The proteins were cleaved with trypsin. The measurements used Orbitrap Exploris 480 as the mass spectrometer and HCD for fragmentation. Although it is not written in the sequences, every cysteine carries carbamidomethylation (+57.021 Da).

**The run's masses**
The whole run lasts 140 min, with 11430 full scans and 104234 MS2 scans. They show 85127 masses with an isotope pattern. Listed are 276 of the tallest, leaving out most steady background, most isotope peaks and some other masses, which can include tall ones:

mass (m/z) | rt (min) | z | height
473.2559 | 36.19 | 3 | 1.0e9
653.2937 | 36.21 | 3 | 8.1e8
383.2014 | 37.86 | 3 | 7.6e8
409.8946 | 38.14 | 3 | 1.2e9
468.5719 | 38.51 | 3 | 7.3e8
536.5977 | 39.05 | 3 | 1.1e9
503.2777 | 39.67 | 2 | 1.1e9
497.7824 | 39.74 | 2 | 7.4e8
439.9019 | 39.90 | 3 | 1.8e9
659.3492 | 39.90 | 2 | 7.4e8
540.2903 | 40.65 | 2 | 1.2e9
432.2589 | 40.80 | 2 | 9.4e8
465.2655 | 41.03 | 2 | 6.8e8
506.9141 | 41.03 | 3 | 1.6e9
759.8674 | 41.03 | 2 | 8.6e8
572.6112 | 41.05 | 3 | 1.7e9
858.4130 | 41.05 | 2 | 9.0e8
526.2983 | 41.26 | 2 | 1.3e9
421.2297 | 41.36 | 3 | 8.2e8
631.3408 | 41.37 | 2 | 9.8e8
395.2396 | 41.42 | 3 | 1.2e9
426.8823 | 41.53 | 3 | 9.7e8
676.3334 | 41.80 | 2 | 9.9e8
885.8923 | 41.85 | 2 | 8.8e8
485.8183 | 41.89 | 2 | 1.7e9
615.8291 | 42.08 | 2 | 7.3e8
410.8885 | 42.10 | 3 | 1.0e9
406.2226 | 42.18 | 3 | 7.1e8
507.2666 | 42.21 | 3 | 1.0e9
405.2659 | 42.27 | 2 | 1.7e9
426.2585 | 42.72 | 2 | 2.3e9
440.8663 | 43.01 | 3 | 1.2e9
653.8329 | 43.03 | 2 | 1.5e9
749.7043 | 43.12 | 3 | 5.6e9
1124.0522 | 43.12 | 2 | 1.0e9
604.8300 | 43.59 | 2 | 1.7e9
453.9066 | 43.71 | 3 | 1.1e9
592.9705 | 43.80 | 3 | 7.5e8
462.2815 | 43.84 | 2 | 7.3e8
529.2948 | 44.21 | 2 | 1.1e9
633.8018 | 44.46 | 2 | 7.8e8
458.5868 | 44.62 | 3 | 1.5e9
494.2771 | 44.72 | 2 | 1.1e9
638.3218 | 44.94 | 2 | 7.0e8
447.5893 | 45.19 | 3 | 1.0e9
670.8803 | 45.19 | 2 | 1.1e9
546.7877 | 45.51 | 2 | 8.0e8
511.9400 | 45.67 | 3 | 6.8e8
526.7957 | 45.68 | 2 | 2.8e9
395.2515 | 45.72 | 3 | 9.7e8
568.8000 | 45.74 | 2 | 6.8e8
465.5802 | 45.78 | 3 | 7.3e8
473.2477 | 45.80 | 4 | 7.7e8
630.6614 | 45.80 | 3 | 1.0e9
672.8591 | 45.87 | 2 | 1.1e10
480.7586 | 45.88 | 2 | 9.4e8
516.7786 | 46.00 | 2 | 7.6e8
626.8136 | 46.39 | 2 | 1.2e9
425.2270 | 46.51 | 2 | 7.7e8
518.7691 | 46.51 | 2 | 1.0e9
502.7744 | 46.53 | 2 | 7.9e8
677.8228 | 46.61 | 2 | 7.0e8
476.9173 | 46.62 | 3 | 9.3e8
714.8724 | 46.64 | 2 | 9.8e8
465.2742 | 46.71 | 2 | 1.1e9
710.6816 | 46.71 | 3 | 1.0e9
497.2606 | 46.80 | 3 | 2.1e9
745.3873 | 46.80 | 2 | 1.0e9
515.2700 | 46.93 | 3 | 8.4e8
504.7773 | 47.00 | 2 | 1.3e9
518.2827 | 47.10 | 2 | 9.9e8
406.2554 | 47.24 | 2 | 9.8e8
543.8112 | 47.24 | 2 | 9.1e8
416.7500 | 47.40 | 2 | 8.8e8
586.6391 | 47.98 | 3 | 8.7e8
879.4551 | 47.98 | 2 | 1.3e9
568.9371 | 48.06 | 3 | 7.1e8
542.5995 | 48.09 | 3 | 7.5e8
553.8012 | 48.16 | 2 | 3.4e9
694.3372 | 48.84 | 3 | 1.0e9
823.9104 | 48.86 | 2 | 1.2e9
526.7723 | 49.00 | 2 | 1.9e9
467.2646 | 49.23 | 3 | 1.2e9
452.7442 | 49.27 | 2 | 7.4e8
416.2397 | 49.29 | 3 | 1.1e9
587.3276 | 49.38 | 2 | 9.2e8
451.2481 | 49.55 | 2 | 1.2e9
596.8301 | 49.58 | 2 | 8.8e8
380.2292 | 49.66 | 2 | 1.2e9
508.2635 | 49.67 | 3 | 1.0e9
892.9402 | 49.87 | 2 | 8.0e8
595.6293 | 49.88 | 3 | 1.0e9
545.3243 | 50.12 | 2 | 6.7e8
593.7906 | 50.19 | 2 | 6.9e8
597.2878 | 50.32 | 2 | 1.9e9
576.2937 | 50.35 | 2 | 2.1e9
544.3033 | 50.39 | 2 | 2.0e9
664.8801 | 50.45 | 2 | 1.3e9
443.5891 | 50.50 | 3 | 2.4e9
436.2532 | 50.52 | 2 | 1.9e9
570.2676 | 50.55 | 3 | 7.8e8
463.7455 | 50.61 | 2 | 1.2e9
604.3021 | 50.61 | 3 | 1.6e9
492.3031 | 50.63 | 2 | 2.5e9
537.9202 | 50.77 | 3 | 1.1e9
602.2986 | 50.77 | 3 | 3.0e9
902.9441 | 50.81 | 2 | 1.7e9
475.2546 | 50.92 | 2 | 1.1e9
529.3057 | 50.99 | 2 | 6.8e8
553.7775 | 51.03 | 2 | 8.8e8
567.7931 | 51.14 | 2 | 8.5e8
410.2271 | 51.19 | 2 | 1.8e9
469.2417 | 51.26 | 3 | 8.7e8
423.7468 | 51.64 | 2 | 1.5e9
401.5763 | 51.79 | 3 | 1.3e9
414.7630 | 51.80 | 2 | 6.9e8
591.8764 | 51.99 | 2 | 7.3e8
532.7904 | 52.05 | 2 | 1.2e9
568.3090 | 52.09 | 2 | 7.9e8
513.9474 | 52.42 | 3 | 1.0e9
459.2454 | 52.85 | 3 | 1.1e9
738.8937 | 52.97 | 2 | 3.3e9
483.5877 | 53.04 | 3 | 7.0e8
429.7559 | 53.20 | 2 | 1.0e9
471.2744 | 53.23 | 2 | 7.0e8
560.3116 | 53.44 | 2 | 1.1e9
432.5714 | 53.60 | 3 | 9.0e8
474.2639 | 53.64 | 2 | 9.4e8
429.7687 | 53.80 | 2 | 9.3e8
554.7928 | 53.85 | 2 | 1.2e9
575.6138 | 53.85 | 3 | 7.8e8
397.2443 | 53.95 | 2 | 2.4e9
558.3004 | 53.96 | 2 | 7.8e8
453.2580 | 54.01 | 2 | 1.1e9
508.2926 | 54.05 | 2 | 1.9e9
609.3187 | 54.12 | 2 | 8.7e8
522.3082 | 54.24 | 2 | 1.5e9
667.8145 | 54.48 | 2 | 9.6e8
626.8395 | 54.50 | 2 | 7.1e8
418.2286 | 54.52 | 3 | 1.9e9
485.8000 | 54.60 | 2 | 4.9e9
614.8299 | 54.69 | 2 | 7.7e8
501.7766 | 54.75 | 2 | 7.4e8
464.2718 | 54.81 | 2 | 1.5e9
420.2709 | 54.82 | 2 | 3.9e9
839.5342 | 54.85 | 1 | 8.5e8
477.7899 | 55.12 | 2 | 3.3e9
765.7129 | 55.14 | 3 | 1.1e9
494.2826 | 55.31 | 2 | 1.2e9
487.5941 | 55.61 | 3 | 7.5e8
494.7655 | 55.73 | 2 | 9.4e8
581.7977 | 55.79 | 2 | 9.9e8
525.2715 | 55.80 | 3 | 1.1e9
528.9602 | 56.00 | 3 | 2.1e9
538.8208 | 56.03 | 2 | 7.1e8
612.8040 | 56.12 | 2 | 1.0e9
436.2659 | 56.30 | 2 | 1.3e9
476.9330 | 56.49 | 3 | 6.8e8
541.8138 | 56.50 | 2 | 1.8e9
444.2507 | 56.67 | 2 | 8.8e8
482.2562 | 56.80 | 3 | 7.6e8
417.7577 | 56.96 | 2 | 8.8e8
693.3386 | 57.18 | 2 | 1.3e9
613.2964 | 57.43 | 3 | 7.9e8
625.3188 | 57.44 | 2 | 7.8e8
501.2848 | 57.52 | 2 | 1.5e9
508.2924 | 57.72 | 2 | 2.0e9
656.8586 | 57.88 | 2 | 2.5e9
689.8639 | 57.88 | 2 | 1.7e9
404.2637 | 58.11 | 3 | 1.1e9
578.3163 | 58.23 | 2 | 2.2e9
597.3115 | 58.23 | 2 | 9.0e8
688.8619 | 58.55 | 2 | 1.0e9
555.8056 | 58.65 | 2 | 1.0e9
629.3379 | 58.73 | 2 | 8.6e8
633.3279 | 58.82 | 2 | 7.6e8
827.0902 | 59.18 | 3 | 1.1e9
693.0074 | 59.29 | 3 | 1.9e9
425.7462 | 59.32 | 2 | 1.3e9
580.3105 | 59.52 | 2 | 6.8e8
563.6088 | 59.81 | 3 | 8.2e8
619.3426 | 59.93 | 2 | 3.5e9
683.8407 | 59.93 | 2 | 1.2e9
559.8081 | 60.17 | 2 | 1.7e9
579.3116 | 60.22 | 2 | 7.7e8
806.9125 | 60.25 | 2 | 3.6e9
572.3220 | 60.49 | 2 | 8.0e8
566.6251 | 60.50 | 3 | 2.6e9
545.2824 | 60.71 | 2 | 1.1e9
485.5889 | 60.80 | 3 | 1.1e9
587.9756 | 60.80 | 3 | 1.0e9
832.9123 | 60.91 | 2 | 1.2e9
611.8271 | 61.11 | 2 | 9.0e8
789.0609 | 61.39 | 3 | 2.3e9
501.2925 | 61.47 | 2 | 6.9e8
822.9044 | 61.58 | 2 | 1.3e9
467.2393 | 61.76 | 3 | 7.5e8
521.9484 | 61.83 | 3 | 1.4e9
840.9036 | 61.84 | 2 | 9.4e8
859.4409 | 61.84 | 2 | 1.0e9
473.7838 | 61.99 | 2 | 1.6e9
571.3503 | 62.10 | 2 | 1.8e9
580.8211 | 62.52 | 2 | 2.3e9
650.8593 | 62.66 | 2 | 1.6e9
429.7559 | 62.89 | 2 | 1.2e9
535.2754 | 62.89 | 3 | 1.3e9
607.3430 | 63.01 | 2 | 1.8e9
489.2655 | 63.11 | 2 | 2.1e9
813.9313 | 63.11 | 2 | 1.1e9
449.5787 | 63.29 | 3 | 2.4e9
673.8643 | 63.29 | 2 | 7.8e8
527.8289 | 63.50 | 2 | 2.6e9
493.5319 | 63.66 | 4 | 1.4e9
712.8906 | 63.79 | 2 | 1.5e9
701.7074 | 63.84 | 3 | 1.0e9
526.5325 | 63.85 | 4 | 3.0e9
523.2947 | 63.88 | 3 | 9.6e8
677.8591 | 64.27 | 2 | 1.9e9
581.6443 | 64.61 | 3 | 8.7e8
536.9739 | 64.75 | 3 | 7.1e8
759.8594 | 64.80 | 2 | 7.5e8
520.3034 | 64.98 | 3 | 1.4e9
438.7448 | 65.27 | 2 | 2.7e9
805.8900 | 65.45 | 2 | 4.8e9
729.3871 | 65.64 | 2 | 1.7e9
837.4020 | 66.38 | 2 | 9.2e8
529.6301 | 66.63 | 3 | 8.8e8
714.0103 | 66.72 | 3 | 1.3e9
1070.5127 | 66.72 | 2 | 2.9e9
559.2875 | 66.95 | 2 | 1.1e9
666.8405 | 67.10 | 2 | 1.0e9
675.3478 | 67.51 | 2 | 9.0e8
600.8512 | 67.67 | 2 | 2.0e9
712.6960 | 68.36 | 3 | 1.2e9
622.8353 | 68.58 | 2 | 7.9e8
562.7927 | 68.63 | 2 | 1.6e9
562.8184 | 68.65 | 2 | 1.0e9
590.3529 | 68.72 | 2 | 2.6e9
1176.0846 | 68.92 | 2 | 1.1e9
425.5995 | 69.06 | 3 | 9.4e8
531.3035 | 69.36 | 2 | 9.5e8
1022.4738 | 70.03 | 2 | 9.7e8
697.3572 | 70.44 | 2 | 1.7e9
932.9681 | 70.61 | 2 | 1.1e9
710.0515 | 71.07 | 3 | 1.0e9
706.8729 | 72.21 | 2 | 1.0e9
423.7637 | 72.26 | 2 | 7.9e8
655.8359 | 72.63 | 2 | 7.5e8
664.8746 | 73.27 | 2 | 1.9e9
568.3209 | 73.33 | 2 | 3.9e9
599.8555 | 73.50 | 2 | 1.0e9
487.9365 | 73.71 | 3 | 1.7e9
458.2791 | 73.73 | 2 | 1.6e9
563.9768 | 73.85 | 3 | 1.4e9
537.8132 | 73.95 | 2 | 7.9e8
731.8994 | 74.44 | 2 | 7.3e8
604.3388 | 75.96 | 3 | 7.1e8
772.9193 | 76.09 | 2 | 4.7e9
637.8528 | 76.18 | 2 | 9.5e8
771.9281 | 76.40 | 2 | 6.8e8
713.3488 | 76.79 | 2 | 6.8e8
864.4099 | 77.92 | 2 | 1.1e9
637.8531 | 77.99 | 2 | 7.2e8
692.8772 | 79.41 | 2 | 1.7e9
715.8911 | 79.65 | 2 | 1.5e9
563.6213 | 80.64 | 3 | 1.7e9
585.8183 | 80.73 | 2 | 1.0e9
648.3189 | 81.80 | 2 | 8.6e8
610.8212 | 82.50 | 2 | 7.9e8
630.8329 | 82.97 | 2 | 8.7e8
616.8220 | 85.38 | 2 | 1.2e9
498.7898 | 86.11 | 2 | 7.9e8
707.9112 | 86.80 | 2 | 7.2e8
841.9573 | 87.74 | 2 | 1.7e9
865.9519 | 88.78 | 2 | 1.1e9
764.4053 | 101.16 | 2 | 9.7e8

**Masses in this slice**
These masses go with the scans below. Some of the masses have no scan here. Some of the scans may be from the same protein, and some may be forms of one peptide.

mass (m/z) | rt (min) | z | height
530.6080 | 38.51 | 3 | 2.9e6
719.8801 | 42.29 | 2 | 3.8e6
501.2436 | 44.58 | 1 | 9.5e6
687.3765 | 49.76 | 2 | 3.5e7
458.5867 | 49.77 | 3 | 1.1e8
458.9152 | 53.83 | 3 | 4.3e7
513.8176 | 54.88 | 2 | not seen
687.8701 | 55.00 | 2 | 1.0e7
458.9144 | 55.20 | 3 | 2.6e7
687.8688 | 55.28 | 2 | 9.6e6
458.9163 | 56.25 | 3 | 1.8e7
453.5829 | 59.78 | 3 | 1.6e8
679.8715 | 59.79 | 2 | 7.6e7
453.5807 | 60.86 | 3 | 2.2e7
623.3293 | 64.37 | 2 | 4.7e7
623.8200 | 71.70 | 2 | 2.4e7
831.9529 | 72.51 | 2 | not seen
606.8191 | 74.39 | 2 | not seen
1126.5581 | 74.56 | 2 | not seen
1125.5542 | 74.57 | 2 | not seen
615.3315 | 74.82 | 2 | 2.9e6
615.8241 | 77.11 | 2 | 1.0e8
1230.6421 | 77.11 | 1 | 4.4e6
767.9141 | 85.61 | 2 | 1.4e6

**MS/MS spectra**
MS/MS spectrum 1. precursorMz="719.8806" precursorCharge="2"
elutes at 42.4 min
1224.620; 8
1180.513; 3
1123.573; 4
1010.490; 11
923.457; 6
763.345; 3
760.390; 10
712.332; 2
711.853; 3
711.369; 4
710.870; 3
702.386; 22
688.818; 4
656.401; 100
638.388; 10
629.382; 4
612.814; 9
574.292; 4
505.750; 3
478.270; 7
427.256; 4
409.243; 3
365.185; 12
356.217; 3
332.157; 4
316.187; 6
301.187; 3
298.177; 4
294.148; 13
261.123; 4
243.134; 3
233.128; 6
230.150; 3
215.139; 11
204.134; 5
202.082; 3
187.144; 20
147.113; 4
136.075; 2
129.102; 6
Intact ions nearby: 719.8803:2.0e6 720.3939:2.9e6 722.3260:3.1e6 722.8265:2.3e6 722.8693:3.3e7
Assignments: 147.113 -> y1 | 204.134 -> y2 | 760.390 -> y7 | 923.457 -> y8 | 1010.490 -> y9 | 505.750 -> y9²⁺ | 1123.573 -> y10 | 1224.620 -> y11 | 612.814 -> y11²⁺ | 215.139 -> b2 | 316.187 -> b3 | 129.102 -> y1-H2O | 298.177 -> b3-H2O | 187.144 -> a2 | 710.870 -> p-H2O²⁺ | 711.369 -> p-NH3²⁺ | 136.075 -> imm. Y
Top candidate: TITLSYGKNEQGK
Assignment confidence: secure
Next best: none
Source protein: DUF4988 domain-containing protein (F3B37_20395, A0A642DDX8, Bacteroides intestinalis)

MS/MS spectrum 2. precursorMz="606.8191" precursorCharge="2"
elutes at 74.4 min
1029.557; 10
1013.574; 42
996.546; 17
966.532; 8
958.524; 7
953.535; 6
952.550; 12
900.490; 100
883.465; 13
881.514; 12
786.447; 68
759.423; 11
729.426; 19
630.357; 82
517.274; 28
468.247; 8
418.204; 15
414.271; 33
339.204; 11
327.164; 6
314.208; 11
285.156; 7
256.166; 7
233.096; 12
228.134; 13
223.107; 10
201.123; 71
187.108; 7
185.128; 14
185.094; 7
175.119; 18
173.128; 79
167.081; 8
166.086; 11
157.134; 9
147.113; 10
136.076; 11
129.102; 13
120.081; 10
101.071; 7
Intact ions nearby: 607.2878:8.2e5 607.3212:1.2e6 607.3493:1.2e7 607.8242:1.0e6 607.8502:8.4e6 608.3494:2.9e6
Assignments: 147.113 -> y1 | 414.271 -> y4 | 881.514 -> y9 | 952.550 -> y10 | 129.102 -> y1-H2O | 233.096 -> a2
Top candidate: EMASN(-nh3)GLIPGIK
Assignment confidence: outside chance
Next best: none
Source protein: Small ribosomal subunit protein uS14 (rpsN, A0A139L2T4, Bacteroides intestinalis), if the peptide is right

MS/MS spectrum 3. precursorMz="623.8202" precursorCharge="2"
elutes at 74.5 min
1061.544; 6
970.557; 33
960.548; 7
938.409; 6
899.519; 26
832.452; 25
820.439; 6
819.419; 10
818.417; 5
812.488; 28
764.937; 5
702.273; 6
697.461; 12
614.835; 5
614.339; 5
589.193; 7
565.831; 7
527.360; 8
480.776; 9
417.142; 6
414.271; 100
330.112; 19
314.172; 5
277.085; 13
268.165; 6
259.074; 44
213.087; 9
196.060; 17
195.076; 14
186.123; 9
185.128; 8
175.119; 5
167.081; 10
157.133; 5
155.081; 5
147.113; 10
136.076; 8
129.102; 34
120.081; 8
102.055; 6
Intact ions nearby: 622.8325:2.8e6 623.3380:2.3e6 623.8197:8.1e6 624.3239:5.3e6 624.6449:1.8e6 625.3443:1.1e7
Assignments: 147.113 -> y1 | 414.271 -> y4 | 527.360 -> y5 | 697.461 -> y7 | 812.488 -> y8 | 899.519 -> y9 | 970.557 -> y10 | 277.085 -> b2 | 129.102 -> y1-H2O | 213.087 -> b2-CH4SO | 259.074 -> b2-H2O | 330.112 -> b3-H2O | 417.142 -> b4-H2O | 589.193 -> b6-H2O | 702.273 -> b7-H2O | 102.055 -> a1 | 155.081 -> internal PG | 268.165 -> internal IPG
Top candidate: EM(ox)ASN(deam)GLIPGIK
Assignment confidence: secure
Next best: none
Source protein: Small ribosomal subunit protein uS14 (rpsN, A0A139L2T4, Bacteroides intestinalis)

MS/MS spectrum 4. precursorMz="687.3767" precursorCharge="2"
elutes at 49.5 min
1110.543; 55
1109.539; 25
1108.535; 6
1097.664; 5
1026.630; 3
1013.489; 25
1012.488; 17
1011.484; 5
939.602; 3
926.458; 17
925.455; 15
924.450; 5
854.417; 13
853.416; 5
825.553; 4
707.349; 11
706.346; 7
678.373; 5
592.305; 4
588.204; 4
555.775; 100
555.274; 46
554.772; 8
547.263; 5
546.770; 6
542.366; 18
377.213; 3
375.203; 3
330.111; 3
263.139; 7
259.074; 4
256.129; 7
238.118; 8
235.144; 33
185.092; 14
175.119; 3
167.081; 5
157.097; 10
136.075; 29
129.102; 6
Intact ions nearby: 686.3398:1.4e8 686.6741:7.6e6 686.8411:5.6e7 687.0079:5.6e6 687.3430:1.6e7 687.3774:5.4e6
Relative to scan 3, the neutral mass is about 127.11 Da heavier. Moved by the same mass: that scan's y8 to 939.602 (y9 here), y9 to 1026.630 (y10 here), y10 to 1097.664 (y11 here).
Assignments: 542.366 -> y5 | 825.553 -> y8 | 939.602 -> y9 | 1026.630 -> y10 | 1097.664 -> y11 | 129.102 -> y1-H2O | 259.074 -> b2-H2O | 330.111 -> b3-H2O | 588.204 -> b6-H2O | 678.373 -> p-H2O²⁺
Top candidate: EM(ox)ASNGLIPGIKK
Assignment confidence: probable
Next best: none
Source protein: Small ribosomal subunit protein uS14 (rpsN, A0A139L2T4, Bacteroides intestinalis)
Probable co-eluting peptide: YVPSAFNSQTTR/2 at m/z 685.84, with 175.119 -> y1 | 263.139 -> b2 | 377.213 -> y3 | 592.305 -> y5 | 706.346 -> y6 | 853.416 -> y7 | 924.450 -> y8 | 1011.484 -> y9 | 1108.535 -> y10

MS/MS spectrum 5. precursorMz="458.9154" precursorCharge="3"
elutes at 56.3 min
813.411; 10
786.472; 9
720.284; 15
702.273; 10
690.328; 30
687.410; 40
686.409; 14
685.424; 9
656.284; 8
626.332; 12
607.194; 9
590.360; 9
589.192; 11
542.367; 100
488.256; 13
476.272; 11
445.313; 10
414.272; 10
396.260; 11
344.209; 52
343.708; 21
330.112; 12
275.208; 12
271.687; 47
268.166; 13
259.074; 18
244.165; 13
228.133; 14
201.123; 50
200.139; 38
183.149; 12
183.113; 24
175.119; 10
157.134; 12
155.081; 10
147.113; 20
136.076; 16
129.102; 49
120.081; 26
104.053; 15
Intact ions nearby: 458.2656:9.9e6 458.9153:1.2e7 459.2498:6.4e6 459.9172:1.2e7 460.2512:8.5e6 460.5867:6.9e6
Assignments: 147.113 -> y1 | 275.208 -> y2 | 445.313 -> y4 | 542.367 -> y5 | 271.687 -> y5²⁺ | 720.284 -> b7 | 129.102 -> y1-H2O | 259.074 -> b2-H2O | 330.112 -> b3-H2O | 589.192 -> b6-H2O | 656.284 -> b7-CH4SO | 702.273 -> b7-H2O | 268.166 -> internal IPG | 396.260 -> internal PGIK | 104.053 -> imm. M
Top candidate: EM(ox)ASN(deam)GLIPGIKK
Assignment confidence: probable
Next best: none
Source protein: Small ribosomal subunit protein uS14 (rpsN, A0A139L2T4, Bacteroides intestinalis)

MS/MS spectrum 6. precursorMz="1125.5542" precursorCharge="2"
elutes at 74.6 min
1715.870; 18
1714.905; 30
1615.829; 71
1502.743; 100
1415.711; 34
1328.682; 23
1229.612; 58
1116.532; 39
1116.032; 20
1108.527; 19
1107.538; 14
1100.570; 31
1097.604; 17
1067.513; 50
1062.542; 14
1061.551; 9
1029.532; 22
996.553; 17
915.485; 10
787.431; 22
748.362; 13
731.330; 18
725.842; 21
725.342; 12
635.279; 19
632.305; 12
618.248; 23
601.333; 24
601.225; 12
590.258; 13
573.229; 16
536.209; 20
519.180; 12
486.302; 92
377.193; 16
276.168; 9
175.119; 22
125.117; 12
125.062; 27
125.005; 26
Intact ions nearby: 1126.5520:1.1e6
Assignments: 175.119 -> y1 | 276.168 -> y2 | 486.302 -> y4 | 601.333 -> y5 | 787.431 -> y7 | 915.485 -> y8 | 1029.532 -> y9 | 1100.570 -> y10 | 1229.612 -> y11 | 1328.682 -> y12 | 1415.711 -> y13 | 1502.743 -> y14 | 1615.829 -> y15 | 1714.905 -> y16 | 536.209 -> b5 | 635.279 -> b6 | 748.362 -> b7 | 519.180 -> b5-NH3 | 618.248 -> b6-NH3 | 731.330 -> b7-NH3
Top candidate: GNSNYVISSVEANQSVDPITR
Assignment confidence: secure
Next best: none
Source protein: DUF4988 domain-containing protein (F3B37_20395, A0A642DDX8, Bacteroides intestinalis)

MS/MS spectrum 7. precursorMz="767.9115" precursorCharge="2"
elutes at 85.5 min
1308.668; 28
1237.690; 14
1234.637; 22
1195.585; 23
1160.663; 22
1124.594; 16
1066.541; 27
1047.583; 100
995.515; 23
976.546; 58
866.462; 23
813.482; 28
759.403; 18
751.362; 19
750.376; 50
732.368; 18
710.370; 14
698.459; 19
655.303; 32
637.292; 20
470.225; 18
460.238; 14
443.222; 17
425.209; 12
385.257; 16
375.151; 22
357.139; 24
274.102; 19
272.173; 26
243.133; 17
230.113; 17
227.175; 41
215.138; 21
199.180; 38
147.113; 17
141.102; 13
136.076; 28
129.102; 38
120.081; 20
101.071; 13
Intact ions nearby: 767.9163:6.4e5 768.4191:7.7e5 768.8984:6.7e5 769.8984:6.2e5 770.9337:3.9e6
Assignments: 272.173 -> y2 | 385.257 -> y3 | 698.459 -> y6 | 813.482 -> y7 | 976.546 -> y8 | 1047.583 -> y9 | 1160.663 -> y10 | 274.102 -> b3 | 375.151 -> b4 | 357.139 -> b4-H2O | 470.225 -> b5-H2O | 759.403 -> p-NH3²⁺ | 136.076 -> imm. Y
Top candidate: TGDTIAYDTLVLPR
Assignment confidence: secure
Next best: none
Source protein: DUF4988 domain-containing protein (F3B37_20395, A0A642DDX8, Bacteroides intestinalis)

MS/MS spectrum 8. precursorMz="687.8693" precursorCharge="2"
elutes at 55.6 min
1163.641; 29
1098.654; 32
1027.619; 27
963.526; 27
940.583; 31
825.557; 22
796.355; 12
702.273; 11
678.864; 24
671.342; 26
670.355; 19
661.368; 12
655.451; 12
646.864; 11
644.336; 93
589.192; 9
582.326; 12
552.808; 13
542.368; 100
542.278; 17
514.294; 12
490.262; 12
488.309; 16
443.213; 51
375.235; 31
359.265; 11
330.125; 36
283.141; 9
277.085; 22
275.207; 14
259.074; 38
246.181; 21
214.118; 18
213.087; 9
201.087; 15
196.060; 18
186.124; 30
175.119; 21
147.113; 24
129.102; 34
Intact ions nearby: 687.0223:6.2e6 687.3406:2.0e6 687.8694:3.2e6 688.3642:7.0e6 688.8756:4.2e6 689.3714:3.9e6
The same neutral mass as scan 5, at another charge. The peaks in common include scan 5's y1, y2 and y5.
Assignments: 147.113 -> y1 | 275.207 -> y2 | 542.368 -> y5 | 655.451 -> y6 | 825.557 -> y8 | 940.583 -> y9 | 1027.619 -> y10 | 1098.654 -> y11 | 277.085 -> b2 | 129.102 -> y1-H2O | 213.087 -> b2-CH4SO | 259.074 -> b2-H2O | 589.192 -> b6-H2O | 702.273 -> b7-H2O | 678.864 -> p-H2O²⁺
Top candidate: EM(ox)ASN(deam)GLIPGIKK
Assignment confidence: secure
Next best: none
Source protein: Small ribosomal subunit protein uS14 (rpsN, A0A139L2T4, Bacteroides intestinalis)

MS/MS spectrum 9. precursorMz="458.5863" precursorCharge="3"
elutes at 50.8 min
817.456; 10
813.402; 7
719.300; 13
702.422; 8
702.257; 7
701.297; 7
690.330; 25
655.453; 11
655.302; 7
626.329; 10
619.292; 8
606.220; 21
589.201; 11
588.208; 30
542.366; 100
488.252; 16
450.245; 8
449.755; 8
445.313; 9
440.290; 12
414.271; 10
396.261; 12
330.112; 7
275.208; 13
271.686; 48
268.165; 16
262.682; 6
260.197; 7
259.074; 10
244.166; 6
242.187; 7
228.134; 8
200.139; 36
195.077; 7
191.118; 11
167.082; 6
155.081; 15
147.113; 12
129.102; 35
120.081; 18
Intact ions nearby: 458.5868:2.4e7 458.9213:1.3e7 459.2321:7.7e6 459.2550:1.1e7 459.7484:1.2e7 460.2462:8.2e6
Compared with scan 8, this peptide measures about 0.99 Da lighter. Shared peaks include that scan's y1, y2, y5 and y6.
Assignments: 147.113 -> y1 | 275.208 -> y2 | 445.313 -> y4 | 542.366 -> y5 | 271.686 -> y5²⁺ | 655.453 -> y6 | 606.220 -> b6 | 719.300 -> b7 | 129.102 -> y1-H2O | 259.074 -> b2-H2O | 330.112 -> b3-H2O | 588.208 -> b6-H2O | 655.302 -> b7-CH4SO | 701.297 -> b7-H2O | 155.081 -> internal PG | 242.187 -> internal IK | 268.165 -> internal IPG | 396.261 -> internal PGIK
Top candidate: EM(ox)ASNGLIPGIKK
Assignment confidence: secure
Next best: none
Source protein: Small ribosomal subunit protein uS14 (rpsN, A0A139L2T4, Bacteroides intestinalis)

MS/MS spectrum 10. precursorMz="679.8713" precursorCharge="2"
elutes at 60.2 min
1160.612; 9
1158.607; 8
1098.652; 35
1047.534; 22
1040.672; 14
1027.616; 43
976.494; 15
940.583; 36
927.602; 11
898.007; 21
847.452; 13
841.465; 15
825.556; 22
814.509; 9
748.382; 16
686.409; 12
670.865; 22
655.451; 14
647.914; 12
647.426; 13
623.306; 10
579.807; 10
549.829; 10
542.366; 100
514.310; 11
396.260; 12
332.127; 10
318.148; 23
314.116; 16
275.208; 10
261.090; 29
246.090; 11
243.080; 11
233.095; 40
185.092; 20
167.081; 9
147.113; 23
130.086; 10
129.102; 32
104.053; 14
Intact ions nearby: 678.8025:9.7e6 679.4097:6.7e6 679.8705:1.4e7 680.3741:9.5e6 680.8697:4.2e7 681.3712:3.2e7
Compared with scan 8, this peptide measures about 16.00 Da lighter. Shared peaks include that scan's y1, y2, y5, y6, y8, y9, y10 and y11. Moved by the same mass: scan 8's b2 to 261.090.
Assignments: 147.113 -> y1 | 275.208 -> y2 | 542.366 -> y5 | 655.451 -> y6 | 825.556 -> y8 | 940.583 -> y9 | 1027.616 -> y10 | 514.310 -> y10²⁺ | 1098.652 -> y11 | 549.829 -> y11²⁺ | 261.090 -> b2 | 332.127 -> b3 | 129.102 -> y1-H2O | 130.086 -> y1-NH3 | 243.080 -> b2-H2O | 314.116 -> b3-H2O | 233.095 -> a2 | 670.865 -> p-H2O²⁺ | 396.260 -> internal PGIK | 104.053 -> imm. M
Top candidate: EMASN(deam)GLIPGIKK
Assignment confidence: secure
Next best: none
Source protein: Small ribosomal subunit protein uS14 (rpsN, A0A139L2T4, Bacteroides intestinalis)

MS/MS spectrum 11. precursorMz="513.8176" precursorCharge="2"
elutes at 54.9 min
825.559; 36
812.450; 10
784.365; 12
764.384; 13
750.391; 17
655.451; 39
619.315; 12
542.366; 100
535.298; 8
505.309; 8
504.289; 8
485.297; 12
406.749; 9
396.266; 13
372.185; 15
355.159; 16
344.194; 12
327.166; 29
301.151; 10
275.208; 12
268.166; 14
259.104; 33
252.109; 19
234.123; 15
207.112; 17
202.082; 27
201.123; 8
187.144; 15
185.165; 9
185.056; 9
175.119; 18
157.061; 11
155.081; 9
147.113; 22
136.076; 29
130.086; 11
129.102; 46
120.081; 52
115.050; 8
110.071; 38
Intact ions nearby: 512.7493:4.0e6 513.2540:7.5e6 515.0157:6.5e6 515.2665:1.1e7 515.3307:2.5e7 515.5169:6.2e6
Against scan 10, this peptide measures about 332.11 Da lighter. The peaks in common include scan 10's y1, y2, y5, y6 and y8.
Assignments: 147.113 -> y1 | 275.208 -> y2 | 542.366 -> y5 | 655.451 -> y6 | 825.559 -> y8 | 202.082 -> b2 | 259.104 -> b3 | 372.185 -> b4 | 129.102 -> y1-H2O | 130.086 -> y1-NH3 | 185.056 -> b2-NH3 | 355.159 -> b4-NH3 | 344.194 -> a4 | 505.309 -> p-NH3²⁺ | 155.081 -> internal PG | 268.166 -> internal IPG
Top candidate: SNGLIPGIKK
Assignment confidence: secure
Next best: none
Source protein: Small ribosomal subunit protein uS14 (rpsN, A0A139L2T4, Bacteroides intestinalis)

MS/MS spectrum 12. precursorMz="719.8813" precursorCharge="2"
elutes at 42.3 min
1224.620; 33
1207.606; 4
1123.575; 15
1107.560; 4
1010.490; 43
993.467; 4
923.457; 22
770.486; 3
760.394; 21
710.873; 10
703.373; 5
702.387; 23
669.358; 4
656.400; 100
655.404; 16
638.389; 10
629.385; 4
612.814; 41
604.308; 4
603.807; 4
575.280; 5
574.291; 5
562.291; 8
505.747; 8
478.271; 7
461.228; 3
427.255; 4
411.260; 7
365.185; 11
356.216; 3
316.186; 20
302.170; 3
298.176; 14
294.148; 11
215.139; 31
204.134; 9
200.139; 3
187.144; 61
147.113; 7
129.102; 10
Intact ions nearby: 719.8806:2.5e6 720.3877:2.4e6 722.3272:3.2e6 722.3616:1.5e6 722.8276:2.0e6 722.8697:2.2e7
The same precursor as scan 1 and at about the same time. Recurring here: that scan's y2, y7, y8, y9, y9²⁺, y10, y11 and y11²⁺.
Assignments: 147.113 -> y1 | 204.134 -> y2 | 575.280 -> y5 | 703.373 -> y6 | 760.394 -> y7 | 923.457 -> y8 | 1010.490 -> y9 | 505.747 -> y9²⁺ | 1123.575 -> y10 | 562.291 -> y10²⁺ | 1224.620 -> y11 | 612.814 -> y11²⁺ | 669.358 -> y12²⁺ | 215.139 -> b2 | 316.186 -> b3 | 1107.560 -> b10 | 129.102 -> y1-H2O | 993.467 -> y9-NH3 | 1207.606 -> y11-NH3 | 603.807 -> y11-H2O²⁺ | 298.176 -> b3-H2O | 411.260 -> b4-H2O | 187.144 -> a2 | 710.873 -> p-H2O²⁺ | 302.170 -> internal TLS | 604.308 -> y11-H2O²⁺ iso1
Top candidate: TITLSYGKNEQGK
Assignment confidence: secure
Next best: none
Source protein: DUF4988 domain-containing protein (F3B37_20395, A0A642DDX8, Bacteroides intestinalis)

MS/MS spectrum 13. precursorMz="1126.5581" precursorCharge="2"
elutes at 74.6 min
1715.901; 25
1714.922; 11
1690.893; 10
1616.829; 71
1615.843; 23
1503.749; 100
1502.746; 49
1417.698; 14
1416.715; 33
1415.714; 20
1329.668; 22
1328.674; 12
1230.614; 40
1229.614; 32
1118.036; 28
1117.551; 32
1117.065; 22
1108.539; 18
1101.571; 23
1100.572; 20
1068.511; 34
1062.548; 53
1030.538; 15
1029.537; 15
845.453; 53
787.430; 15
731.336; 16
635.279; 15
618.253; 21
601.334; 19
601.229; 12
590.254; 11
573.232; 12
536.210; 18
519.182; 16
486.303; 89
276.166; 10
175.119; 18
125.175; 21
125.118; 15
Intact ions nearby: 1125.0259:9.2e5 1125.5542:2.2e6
Assignments: 175.119 -> y1 | 276.166 -> y2 | 486.303 -> y4 | 601.334 -> y5 | 787.430 -> y7 | 1029.537 -> y9 | 1100.572 -> y10 | 1229.614 -> y11 | 1328.674 -> y12 | 1415.714 -> y13 | 1502.746 -> y14 | 1615.843 -> y15 | 536.210 -> b5 | 635.279 -> b6 | 519.182 -> b5-NH3 | 618.253 -> b6-NH3 | 731.336 -> b7-NH3 | 1030.538 -> y9 iso1 | 1101.571 -> y10 iso1 | 1230.614 -> y11 iso1 | 1329.668 -> y12 iso1 | 1416.715 -> y13 iso1 | 1503.749 -> y14 iso1
Top candidate: GNSNYVISSVEANQSVDPITR at M+2
Assignment confidence: secure
Next best: none
Source protein: DUF4988 domain-containing protein (F3B37_20395, A0A642DDX8, Bacteroides intestinalis)

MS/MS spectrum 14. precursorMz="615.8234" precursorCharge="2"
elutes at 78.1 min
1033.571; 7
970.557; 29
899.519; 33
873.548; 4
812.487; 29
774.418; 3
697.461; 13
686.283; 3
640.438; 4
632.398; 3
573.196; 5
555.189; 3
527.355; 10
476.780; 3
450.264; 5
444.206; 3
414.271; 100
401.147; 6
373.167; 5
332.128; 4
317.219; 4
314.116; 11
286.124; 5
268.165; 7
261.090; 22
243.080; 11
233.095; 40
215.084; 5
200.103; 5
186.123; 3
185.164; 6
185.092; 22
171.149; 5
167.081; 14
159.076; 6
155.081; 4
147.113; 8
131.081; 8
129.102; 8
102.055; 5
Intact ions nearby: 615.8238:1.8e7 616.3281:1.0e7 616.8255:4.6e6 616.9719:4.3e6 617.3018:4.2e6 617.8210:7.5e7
Against scan 3, the neutral mass is about 15.99 Da lighter. The peaks in common include that scan's y1, y4, y5, y7, y8, y9 and y10. Shifted by that mass: that scan's b2 to 261.090.
Assignments: 147.113 -> y1 | 317.219 -> y3 | 414.271 -> y4 | 527.355 -> y5 | 640.438 -> y6 | 697.461 -> y7 | 812.487 -> y8 | 899.519 -> y9 | 450.264 -> y9²⁺ | 970.557 -> y10 | 261.090 -> b2 | 332.128 -> b3 | 129.102 -> y1-H2O | 476.780 -> y10-H2O²⁺ | 243.080 -> b2-H2O | 314.116 -> b3-H2O | 401.147 -> b4-H2O | 573.196 -> b6-H2O | 686.283 -> b7-H2O | 102.055 -> a1 | 233.095 -> a2 | 131.081 -> internal AS-CO | 155.081 -> internal PG | 159.076 -> internal AS | 268.165 -> internal IPG
Top candidate: EMASN(deam)GLIPGIK
Assignment confidence: secure
Next best: none
Source protein: Small ribosomal subunit protein uS14 (rpsN, A0A139L2T4, Bacteroides intestinalis)

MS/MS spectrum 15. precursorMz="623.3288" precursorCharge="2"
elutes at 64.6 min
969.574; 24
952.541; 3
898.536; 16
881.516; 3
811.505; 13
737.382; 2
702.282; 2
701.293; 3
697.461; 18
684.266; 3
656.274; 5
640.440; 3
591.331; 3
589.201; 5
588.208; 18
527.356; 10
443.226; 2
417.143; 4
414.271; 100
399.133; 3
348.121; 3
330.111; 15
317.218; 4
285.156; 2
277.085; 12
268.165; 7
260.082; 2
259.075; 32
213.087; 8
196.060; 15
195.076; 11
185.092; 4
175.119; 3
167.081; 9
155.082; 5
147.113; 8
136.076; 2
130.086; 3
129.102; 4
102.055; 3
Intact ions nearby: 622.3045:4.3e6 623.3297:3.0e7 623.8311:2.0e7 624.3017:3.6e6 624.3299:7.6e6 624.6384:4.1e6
Compared with scan 3, this peptide measures about 0.98 Da lighter. The peaks in common include that scan's b2, y1, y4, y5 and y7. Shifted by that mass: that scan's y8 to 811.505, y9 to 898.536, y10 to 969.574.
Assignments: 147.113 -> y1 | 317.218 -> y3 | 414.271 -> y4 | 527.356 -> y5 | 640.440 -> y6 | 697.461 -> y7 | 811.505 -> y8 | 898.536 -> y9 | 969.574 -> y10 | 277.085 -> b2 | 348.121 -> b3 | 129.102 -> y1-H2O | 130.086 -> y1-NH3 | 881.516 -> y9-NH3 | 952.541 -> y10-NH3 | 213.087 -> b2-CH4SO | 259.075 -> b2-H2O | 330.111 -> b3-H2O | 417.143 -> b4-H2O | 588.208 -> b6-H2O | 701.293 -> b7-H2O | 702.282 -> b7-NH3 | 102.055 -> a1 | 591.331 -> p-CH4SO²⁺ | 155.082 -> internal PG | 268.165 -> internal IPG | 285.156 -> internal NGL
Top candidate: EM(ox)ASNGLIPGIK
Assignment confidence: secure
Next best: none
Source protein: Small ribosomal subunit protein uS14 (rpsN, A0A139L2T4, Bacteroides intestinalis)

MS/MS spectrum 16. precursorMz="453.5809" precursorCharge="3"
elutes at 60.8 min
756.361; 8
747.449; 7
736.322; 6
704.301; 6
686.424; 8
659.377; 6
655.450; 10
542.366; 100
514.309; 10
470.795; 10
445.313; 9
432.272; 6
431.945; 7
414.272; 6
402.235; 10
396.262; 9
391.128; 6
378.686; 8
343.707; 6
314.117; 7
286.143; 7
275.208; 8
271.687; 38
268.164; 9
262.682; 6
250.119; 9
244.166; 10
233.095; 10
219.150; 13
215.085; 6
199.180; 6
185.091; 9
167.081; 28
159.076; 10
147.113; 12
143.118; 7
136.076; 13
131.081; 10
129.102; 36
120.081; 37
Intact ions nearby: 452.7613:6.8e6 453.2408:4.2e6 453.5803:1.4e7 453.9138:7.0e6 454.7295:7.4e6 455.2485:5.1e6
The same neutral mass as scan 10, in a different charge state. Shared peaks include scan 10's y1, y2, y5, y6 and y10²⁺.
Assignments: 147.113 -> y1 | 275.208 -> y2 | 445.313 -> y4 | 542.366 -> y5 | 271.687 -> y5²⁺ | 655.450 -> y6 | 470.795 -> y9²⁺ | 514.309 -> y10²⁺ | 129.102 -> y1-H2O | 314.117 -> b3-H2O | 233.095 -> a2 | 131.081 -> internal AS-CO | 159.076 -> internal AS | 268.164 -> internal IPG | 396.262 -> internal PGIK
Top candidate: EMASN(deam)GLIPGIKK
Assignment confidence: probable
Next best: none
Source protein: Small ribosomal subunit protein uS14 (rpsN, A0A139L2T4, Bacteroides intestinalis)

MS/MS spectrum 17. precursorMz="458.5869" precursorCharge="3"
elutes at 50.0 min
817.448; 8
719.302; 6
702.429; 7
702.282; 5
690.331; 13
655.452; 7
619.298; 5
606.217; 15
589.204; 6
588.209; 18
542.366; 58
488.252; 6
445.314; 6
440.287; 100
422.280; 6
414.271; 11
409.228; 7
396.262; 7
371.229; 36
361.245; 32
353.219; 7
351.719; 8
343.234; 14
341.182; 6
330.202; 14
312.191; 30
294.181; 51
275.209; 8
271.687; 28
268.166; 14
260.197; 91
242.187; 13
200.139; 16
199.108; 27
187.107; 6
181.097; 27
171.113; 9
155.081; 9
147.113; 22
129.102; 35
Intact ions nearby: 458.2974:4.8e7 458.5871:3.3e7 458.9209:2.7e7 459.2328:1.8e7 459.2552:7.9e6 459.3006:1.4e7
The same precursor as scan 9. Recurring here: scan 9's b6, b7, y1, y2, y4, y5, y5²⁺ and y6.
Assignments: 147.113 -> y1 | 275.209 -> y2 | 445.314 -> y4 | 542.366 -> y5 | 271.687 -> y5²⁺ | 655.452 -> y6 | 606.217 -> b6 | 719.302 -> b7 | 129.102 -> y1-H2O | 588.209 -> b6-H2O | 702.282 -> b7-NH3 | 268.166 -> internal IPG | 396.262 -> internal PGIK
Top candidate: EM(ox)ASNGLIPGIKK
Assignment confidence: secure
Next best: none
Source protein: Small ribosomal subunit protein uS14 (rpsN, A0A139L2T4, Bacteroides intestinalis)

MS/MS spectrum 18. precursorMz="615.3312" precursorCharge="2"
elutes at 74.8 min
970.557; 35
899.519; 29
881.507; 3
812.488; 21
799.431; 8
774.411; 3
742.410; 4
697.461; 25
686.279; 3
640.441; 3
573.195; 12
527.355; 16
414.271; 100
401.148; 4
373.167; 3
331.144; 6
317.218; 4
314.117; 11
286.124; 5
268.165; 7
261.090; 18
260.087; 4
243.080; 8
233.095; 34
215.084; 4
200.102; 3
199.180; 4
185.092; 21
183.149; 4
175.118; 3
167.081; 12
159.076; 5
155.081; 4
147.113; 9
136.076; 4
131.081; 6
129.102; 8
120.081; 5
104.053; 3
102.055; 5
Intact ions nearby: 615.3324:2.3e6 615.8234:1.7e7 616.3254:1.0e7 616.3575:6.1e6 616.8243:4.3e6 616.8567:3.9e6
Relative to scan 14, this peptide measures about 0.98 Da lighter. The peaks in common include that scan's b2, y1, y3, y4, y5, y6 and y7.
Assignments: 147.113 -> y1 | 317.218 -> y3 | 414.271 -> y4 | 527.355 -> y5 | 640.441 -> y6 | 697.461 -> y7 | 261.090 -> b2 | 129.102 -> y1-H2O | 881.507 -> y9-NH3 | 243.080 -> b2-H2O | 314.117 -> b3-H2O | 401.148 -> b4-H2O | 573.195 -> b6-NH3 | 686.279 -> b7-NH3 | 102.055 -> a1 | 233.095 -> a2 | 131.081 -> internal AS-CO | 155.081 -> internal PG | 159.076 -> internal AS | 268.165 -> internal IPG | 104.053 -> imm. M
Top candidate: EMASNGLIPGIK
Assignment confidence: secure
Next best: none
Source protein: Small ribosomal subunit protein uS14 (rpsN, A0A139L2T4, Bacteroides intestinalis)

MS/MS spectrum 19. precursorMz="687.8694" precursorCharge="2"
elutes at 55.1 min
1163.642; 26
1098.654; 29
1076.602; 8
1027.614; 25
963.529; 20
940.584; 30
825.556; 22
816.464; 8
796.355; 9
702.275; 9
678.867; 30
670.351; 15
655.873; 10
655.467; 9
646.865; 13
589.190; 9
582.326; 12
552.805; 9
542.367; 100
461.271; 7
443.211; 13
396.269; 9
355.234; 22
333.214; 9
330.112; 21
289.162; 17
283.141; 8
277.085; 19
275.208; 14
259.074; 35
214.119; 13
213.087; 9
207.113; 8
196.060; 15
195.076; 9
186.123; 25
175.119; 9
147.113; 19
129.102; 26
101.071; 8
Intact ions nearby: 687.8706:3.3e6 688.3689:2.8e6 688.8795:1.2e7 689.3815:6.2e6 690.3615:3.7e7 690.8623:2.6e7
The same neutral mass as scan 5, at another charge. Recurring here: that scan's y1, y2 and y5.
Assignments: 147.113 -> y1 | 275.208 -> y2 | 542.367 -> y5 | 825.556 -> y8 | 940.584 -> y9 | 1027.614 -> y10 | 1098.654 -> y11 | 277.085 -> b2 | 129.102 -> y1-H2O | 213.087 -> b2-CH4SO | 259.074 -> b2-H2O | 330.112 -> b3-H2O | 589.190 -> b6-H2O | 702.275 -> b7-H2O | 655.873 -> p-CH4SO²⁺ | 678.867 -> p-H2O²⁺
Top candidate: EM(ox)ASN(deam)GLIPGIKK
Assignment confidence: secure
Next best: none
Source protein: Small ribosomal subunit protein uS14 (rpsN, A0A139L2T4, Bacteroides intestinalis)

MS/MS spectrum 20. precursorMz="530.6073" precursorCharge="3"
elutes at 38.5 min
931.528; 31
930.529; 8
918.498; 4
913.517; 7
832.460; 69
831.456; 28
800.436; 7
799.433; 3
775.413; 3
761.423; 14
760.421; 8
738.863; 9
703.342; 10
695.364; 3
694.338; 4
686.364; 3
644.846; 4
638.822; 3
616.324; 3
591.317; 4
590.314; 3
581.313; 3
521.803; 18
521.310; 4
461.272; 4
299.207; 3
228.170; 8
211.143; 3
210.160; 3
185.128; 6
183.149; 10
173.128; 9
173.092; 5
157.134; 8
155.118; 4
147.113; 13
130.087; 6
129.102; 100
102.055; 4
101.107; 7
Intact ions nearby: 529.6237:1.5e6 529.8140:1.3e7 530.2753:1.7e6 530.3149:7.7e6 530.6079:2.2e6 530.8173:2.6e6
Assignments: 147.113 -> y1 | 918.498 -> y9 | 644.846 -> y13²⁺ | 695.364 -> y14²⁺ | 129.102 -> y1-H2O | 130.087 -> y1-NH3 | 686.364 -> y14-H2O²⁺ | 102.055 -> a1 | 173.092 -> a2 | 101.107 -> imm. K
Top candidate: EATGAELNGNTISGKK
Assignment confidence: probable
Next best: none
Source protein: DUF4988 domain-containing protein (F3B37_20395, A0A642DDX8, Bacteroides intestinalis)
Probable co-eluting peptide: KVAGLESNIK/2 at m/z 529.81, with 228.170 -> b2 | 299.207 -> b3 | 461.272 -> y4 | 590.314 -> y5 | 760.421 -> y7 | 799.433 -> b8 | 831.456 -> y8 | 930.529 -> y9

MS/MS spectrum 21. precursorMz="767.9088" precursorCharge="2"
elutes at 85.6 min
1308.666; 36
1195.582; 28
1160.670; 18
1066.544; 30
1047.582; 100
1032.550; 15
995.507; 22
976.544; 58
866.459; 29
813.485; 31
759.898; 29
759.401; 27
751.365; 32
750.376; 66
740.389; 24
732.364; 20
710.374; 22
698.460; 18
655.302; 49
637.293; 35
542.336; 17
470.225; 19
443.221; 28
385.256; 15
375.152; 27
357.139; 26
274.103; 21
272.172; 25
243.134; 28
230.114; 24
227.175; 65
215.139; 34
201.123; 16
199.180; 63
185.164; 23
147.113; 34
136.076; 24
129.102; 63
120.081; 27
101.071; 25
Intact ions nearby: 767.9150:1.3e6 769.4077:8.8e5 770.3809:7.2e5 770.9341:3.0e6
Same precursor as scan 7 and at about the same time. Shared peaks include scan 7's b4, y2, y3, y6, y7, y8, y9 and y10.
Assignments: 272.172 -> y2 | 385.256 -> y3 | 698.460 -> y6 | 813.485 -> y7 | 976.544 -> y8 | 1047.582 -> y9 | 1160.670 -> y10 | 274.103 -> b3 | 375.152 -> b4 | 357.139 -> b4-H2O | 470.225 -> b5-H2O | 759.401 -> p-NH3²⁺ | 136.076 -> imm. Y | 759.898 -> p-NH3²⁺ iso1
Top candidate: TGDTIAYDTLVLPR
Assignment confidence: secure
Next best: none
Source protein: DUF4988 domain-containing protein (F3B37_20395, A0A642DDX8, Bacteroides intestinalis)

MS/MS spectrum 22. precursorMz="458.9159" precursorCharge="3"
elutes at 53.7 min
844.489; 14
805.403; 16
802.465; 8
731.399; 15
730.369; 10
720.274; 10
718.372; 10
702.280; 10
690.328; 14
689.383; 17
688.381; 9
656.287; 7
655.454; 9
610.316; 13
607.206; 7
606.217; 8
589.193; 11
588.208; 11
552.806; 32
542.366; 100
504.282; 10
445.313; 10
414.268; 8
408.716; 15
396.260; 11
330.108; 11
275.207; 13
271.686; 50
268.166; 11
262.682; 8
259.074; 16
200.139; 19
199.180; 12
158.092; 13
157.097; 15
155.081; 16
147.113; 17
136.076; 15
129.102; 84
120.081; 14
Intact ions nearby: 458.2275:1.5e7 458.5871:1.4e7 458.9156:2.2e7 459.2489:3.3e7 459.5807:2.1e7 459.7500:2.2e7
Same precursor as scan 5, but 3 min earlier. Recurring here: that scan's y1, y2, y4, y5 and y5²⁺.
Assignments: 147.113 -> y1 | 275.207 -> y2 | 445.313 -> y4 | 542.366 -> y5 | 271.686 -> y5²⁺ | 655.454 -> y6 | 607.206 -> b6 | 129.102 -> y1-H2O | 259.074 -> b2-H2O | 330.108 -> b3-H2O | 589.193 -> b6-H2O | 656.287 -> b7-CH4SO | 702.280 -> b7-H2O | 268.166 -> internal IPG | 396.260 -> internal PGIK
Top candidate: EM(ox)ASN(deam)GLIPGIKK
Assignment confidence: favoured
Next best: none
Source protein: Small ribosomal subunit protein uS14 (rpsN, A0A139L2T4, Bacteroides intestinalis), if the peptide is right

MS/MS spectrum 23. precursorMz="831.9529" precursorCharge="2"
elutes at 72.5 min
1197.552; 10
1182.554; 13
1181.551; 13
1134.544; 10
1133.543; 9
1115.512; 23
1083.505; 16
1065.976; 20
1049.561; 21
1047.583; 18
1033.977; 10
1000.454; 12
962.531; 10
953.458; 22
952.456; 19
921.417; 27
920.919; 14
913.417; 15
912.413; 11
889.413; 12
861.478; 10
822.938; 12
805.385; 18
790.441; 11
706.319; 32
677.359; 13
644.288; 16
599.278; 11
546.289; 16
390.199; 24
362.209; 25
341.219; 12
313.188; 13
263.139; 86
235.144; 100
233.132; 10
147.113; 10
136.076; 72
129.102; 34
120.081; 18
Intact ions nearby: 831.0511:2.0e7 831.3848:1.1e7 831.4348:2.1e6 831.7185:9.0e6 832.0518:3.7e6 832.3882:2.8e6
Assignments: 1047.583 -> y9 | 822.938 -> p-H2O²⁺ | 136.076 -> imm. Y
Top candidate: KTGDTIAYDTLVLPR
Assignment confidence: uncertain
Next best: none
Source protein: DUF4988 domain-containing protein (F3B37_20395, A0A642DDX8, Bacteroides intestinalis), if the peptide is right
Probable co-eluting peptide: YVVMSAPSKDDTPM(ox)FVCGVNEK/3 at m/z 830.72, with 147.113 -> y1 | 263.139 -> b2 | 362.209 -> b3 | 390.199 -> y3 | 546.289 -> y5 | 706.319 -> y6 | 805.385 -> y7 | 952.456 -> y8

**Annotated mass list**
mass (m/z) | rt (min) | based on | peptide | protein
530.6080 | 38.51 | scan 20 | EATGAELNGNTISGKK | DUF4988 domain-containing protein (A0A642DDX8)
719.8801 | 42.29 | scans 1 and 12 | TITLSYGKNEQGK | DUF4988 domain-containing protein (A0A642DDX8)
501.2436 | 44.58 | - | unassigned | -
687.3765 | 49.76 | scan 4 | EM(ox)ASNGLIPGIKK | rpsN
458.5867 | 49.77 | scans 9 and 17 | EM(ox)ASNGLIPGIKK | rpsN
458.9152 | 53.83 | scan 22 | EM(ox)ASN(deam)GLIPGIKK (uncertain) | rpsN, if the peptide is right
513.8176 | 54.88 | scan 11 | SNGLIPGIKK | rpsN
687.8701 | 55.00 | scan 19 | EM(ox)ASN(deam)GLIPGIKK | rpsN
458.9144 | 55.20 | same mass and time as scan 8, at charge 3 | EM(ox)ASN(deam)GLIPGIKK | rpsN
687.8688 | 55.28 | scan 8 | EM(ox)ASN(deam)GLIPGIKK | rpsN
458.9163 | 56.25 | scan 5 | EM(ox)ASN(deam)GLIPGIKK | rpsN
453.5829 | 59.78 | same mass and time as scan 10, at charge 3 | EMASN(deam)GLIPGIKK | rpsN
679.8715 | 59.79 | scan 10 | EMASN(deam)GLIPGIKK | rpsN
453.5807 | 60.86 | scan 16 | EMASN(deam)GLIPGIKK | rpsN
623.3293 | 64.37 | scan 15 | EM(ox)ASNGLIPGIK | rpsN
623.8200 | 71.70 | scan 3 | EM(ox)ASN(deam)GLIPGIK | rpsN
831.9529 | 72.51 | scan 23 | KTGDTIAYDTLVLPR (uncertain) | DUF4988 domain-containing protein (A0A642DDX8), if the peptide is right
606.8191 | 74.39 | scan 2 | EMASN(-nh3)GLIPGIK (only a guess) | rpsN, if the peptide is right
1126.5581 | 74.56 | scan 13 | GNSNYVISSVEANQSVDPITR at M+2 | DUF4988 domain-containing protein (A0A642DDX8)
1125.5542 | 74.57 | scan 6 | GNSNYVISSVEANQSVDPITR | DUF4988 domain-containing protein (A0A642DDX8)
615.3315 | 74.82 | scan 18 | EMASNGLIPGIK | rpsN
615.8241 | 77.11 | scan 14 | EMASN(deam)GLIPGIK | rpsN
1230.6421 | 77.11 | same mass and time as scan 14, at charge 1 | EMASN(deam)GLIPGIK | rpsN
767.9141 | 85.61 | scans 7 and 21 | TGDTIAYDTLVLPR | DUF4988 domain-containing protein (A0A642DDX8)

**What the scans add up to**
- Scans 1, 6, 7, 12, 13, 20 and 21: 4 peptides of DUF4988 domain-containing protein (F3B37_20395, A0A642DDX8, Bacteroides intestinalis). These scans cover residues 195-208, 233-245, 290-310 and 413-428 of its 824 residues. Scan 23 may belong here too.
- Scans 3, 4, 5, 8, 9, 10, 11, 14, 15, 16, 17, 18 and 19: 3 peptides of Small ribosomal subunit protein uS14 (rpsN, A0A139L2T4, Bacteroides intestinalis). These scans cover residues 84-96 of its 99 residues. Scans 2 and 22 may belong here too.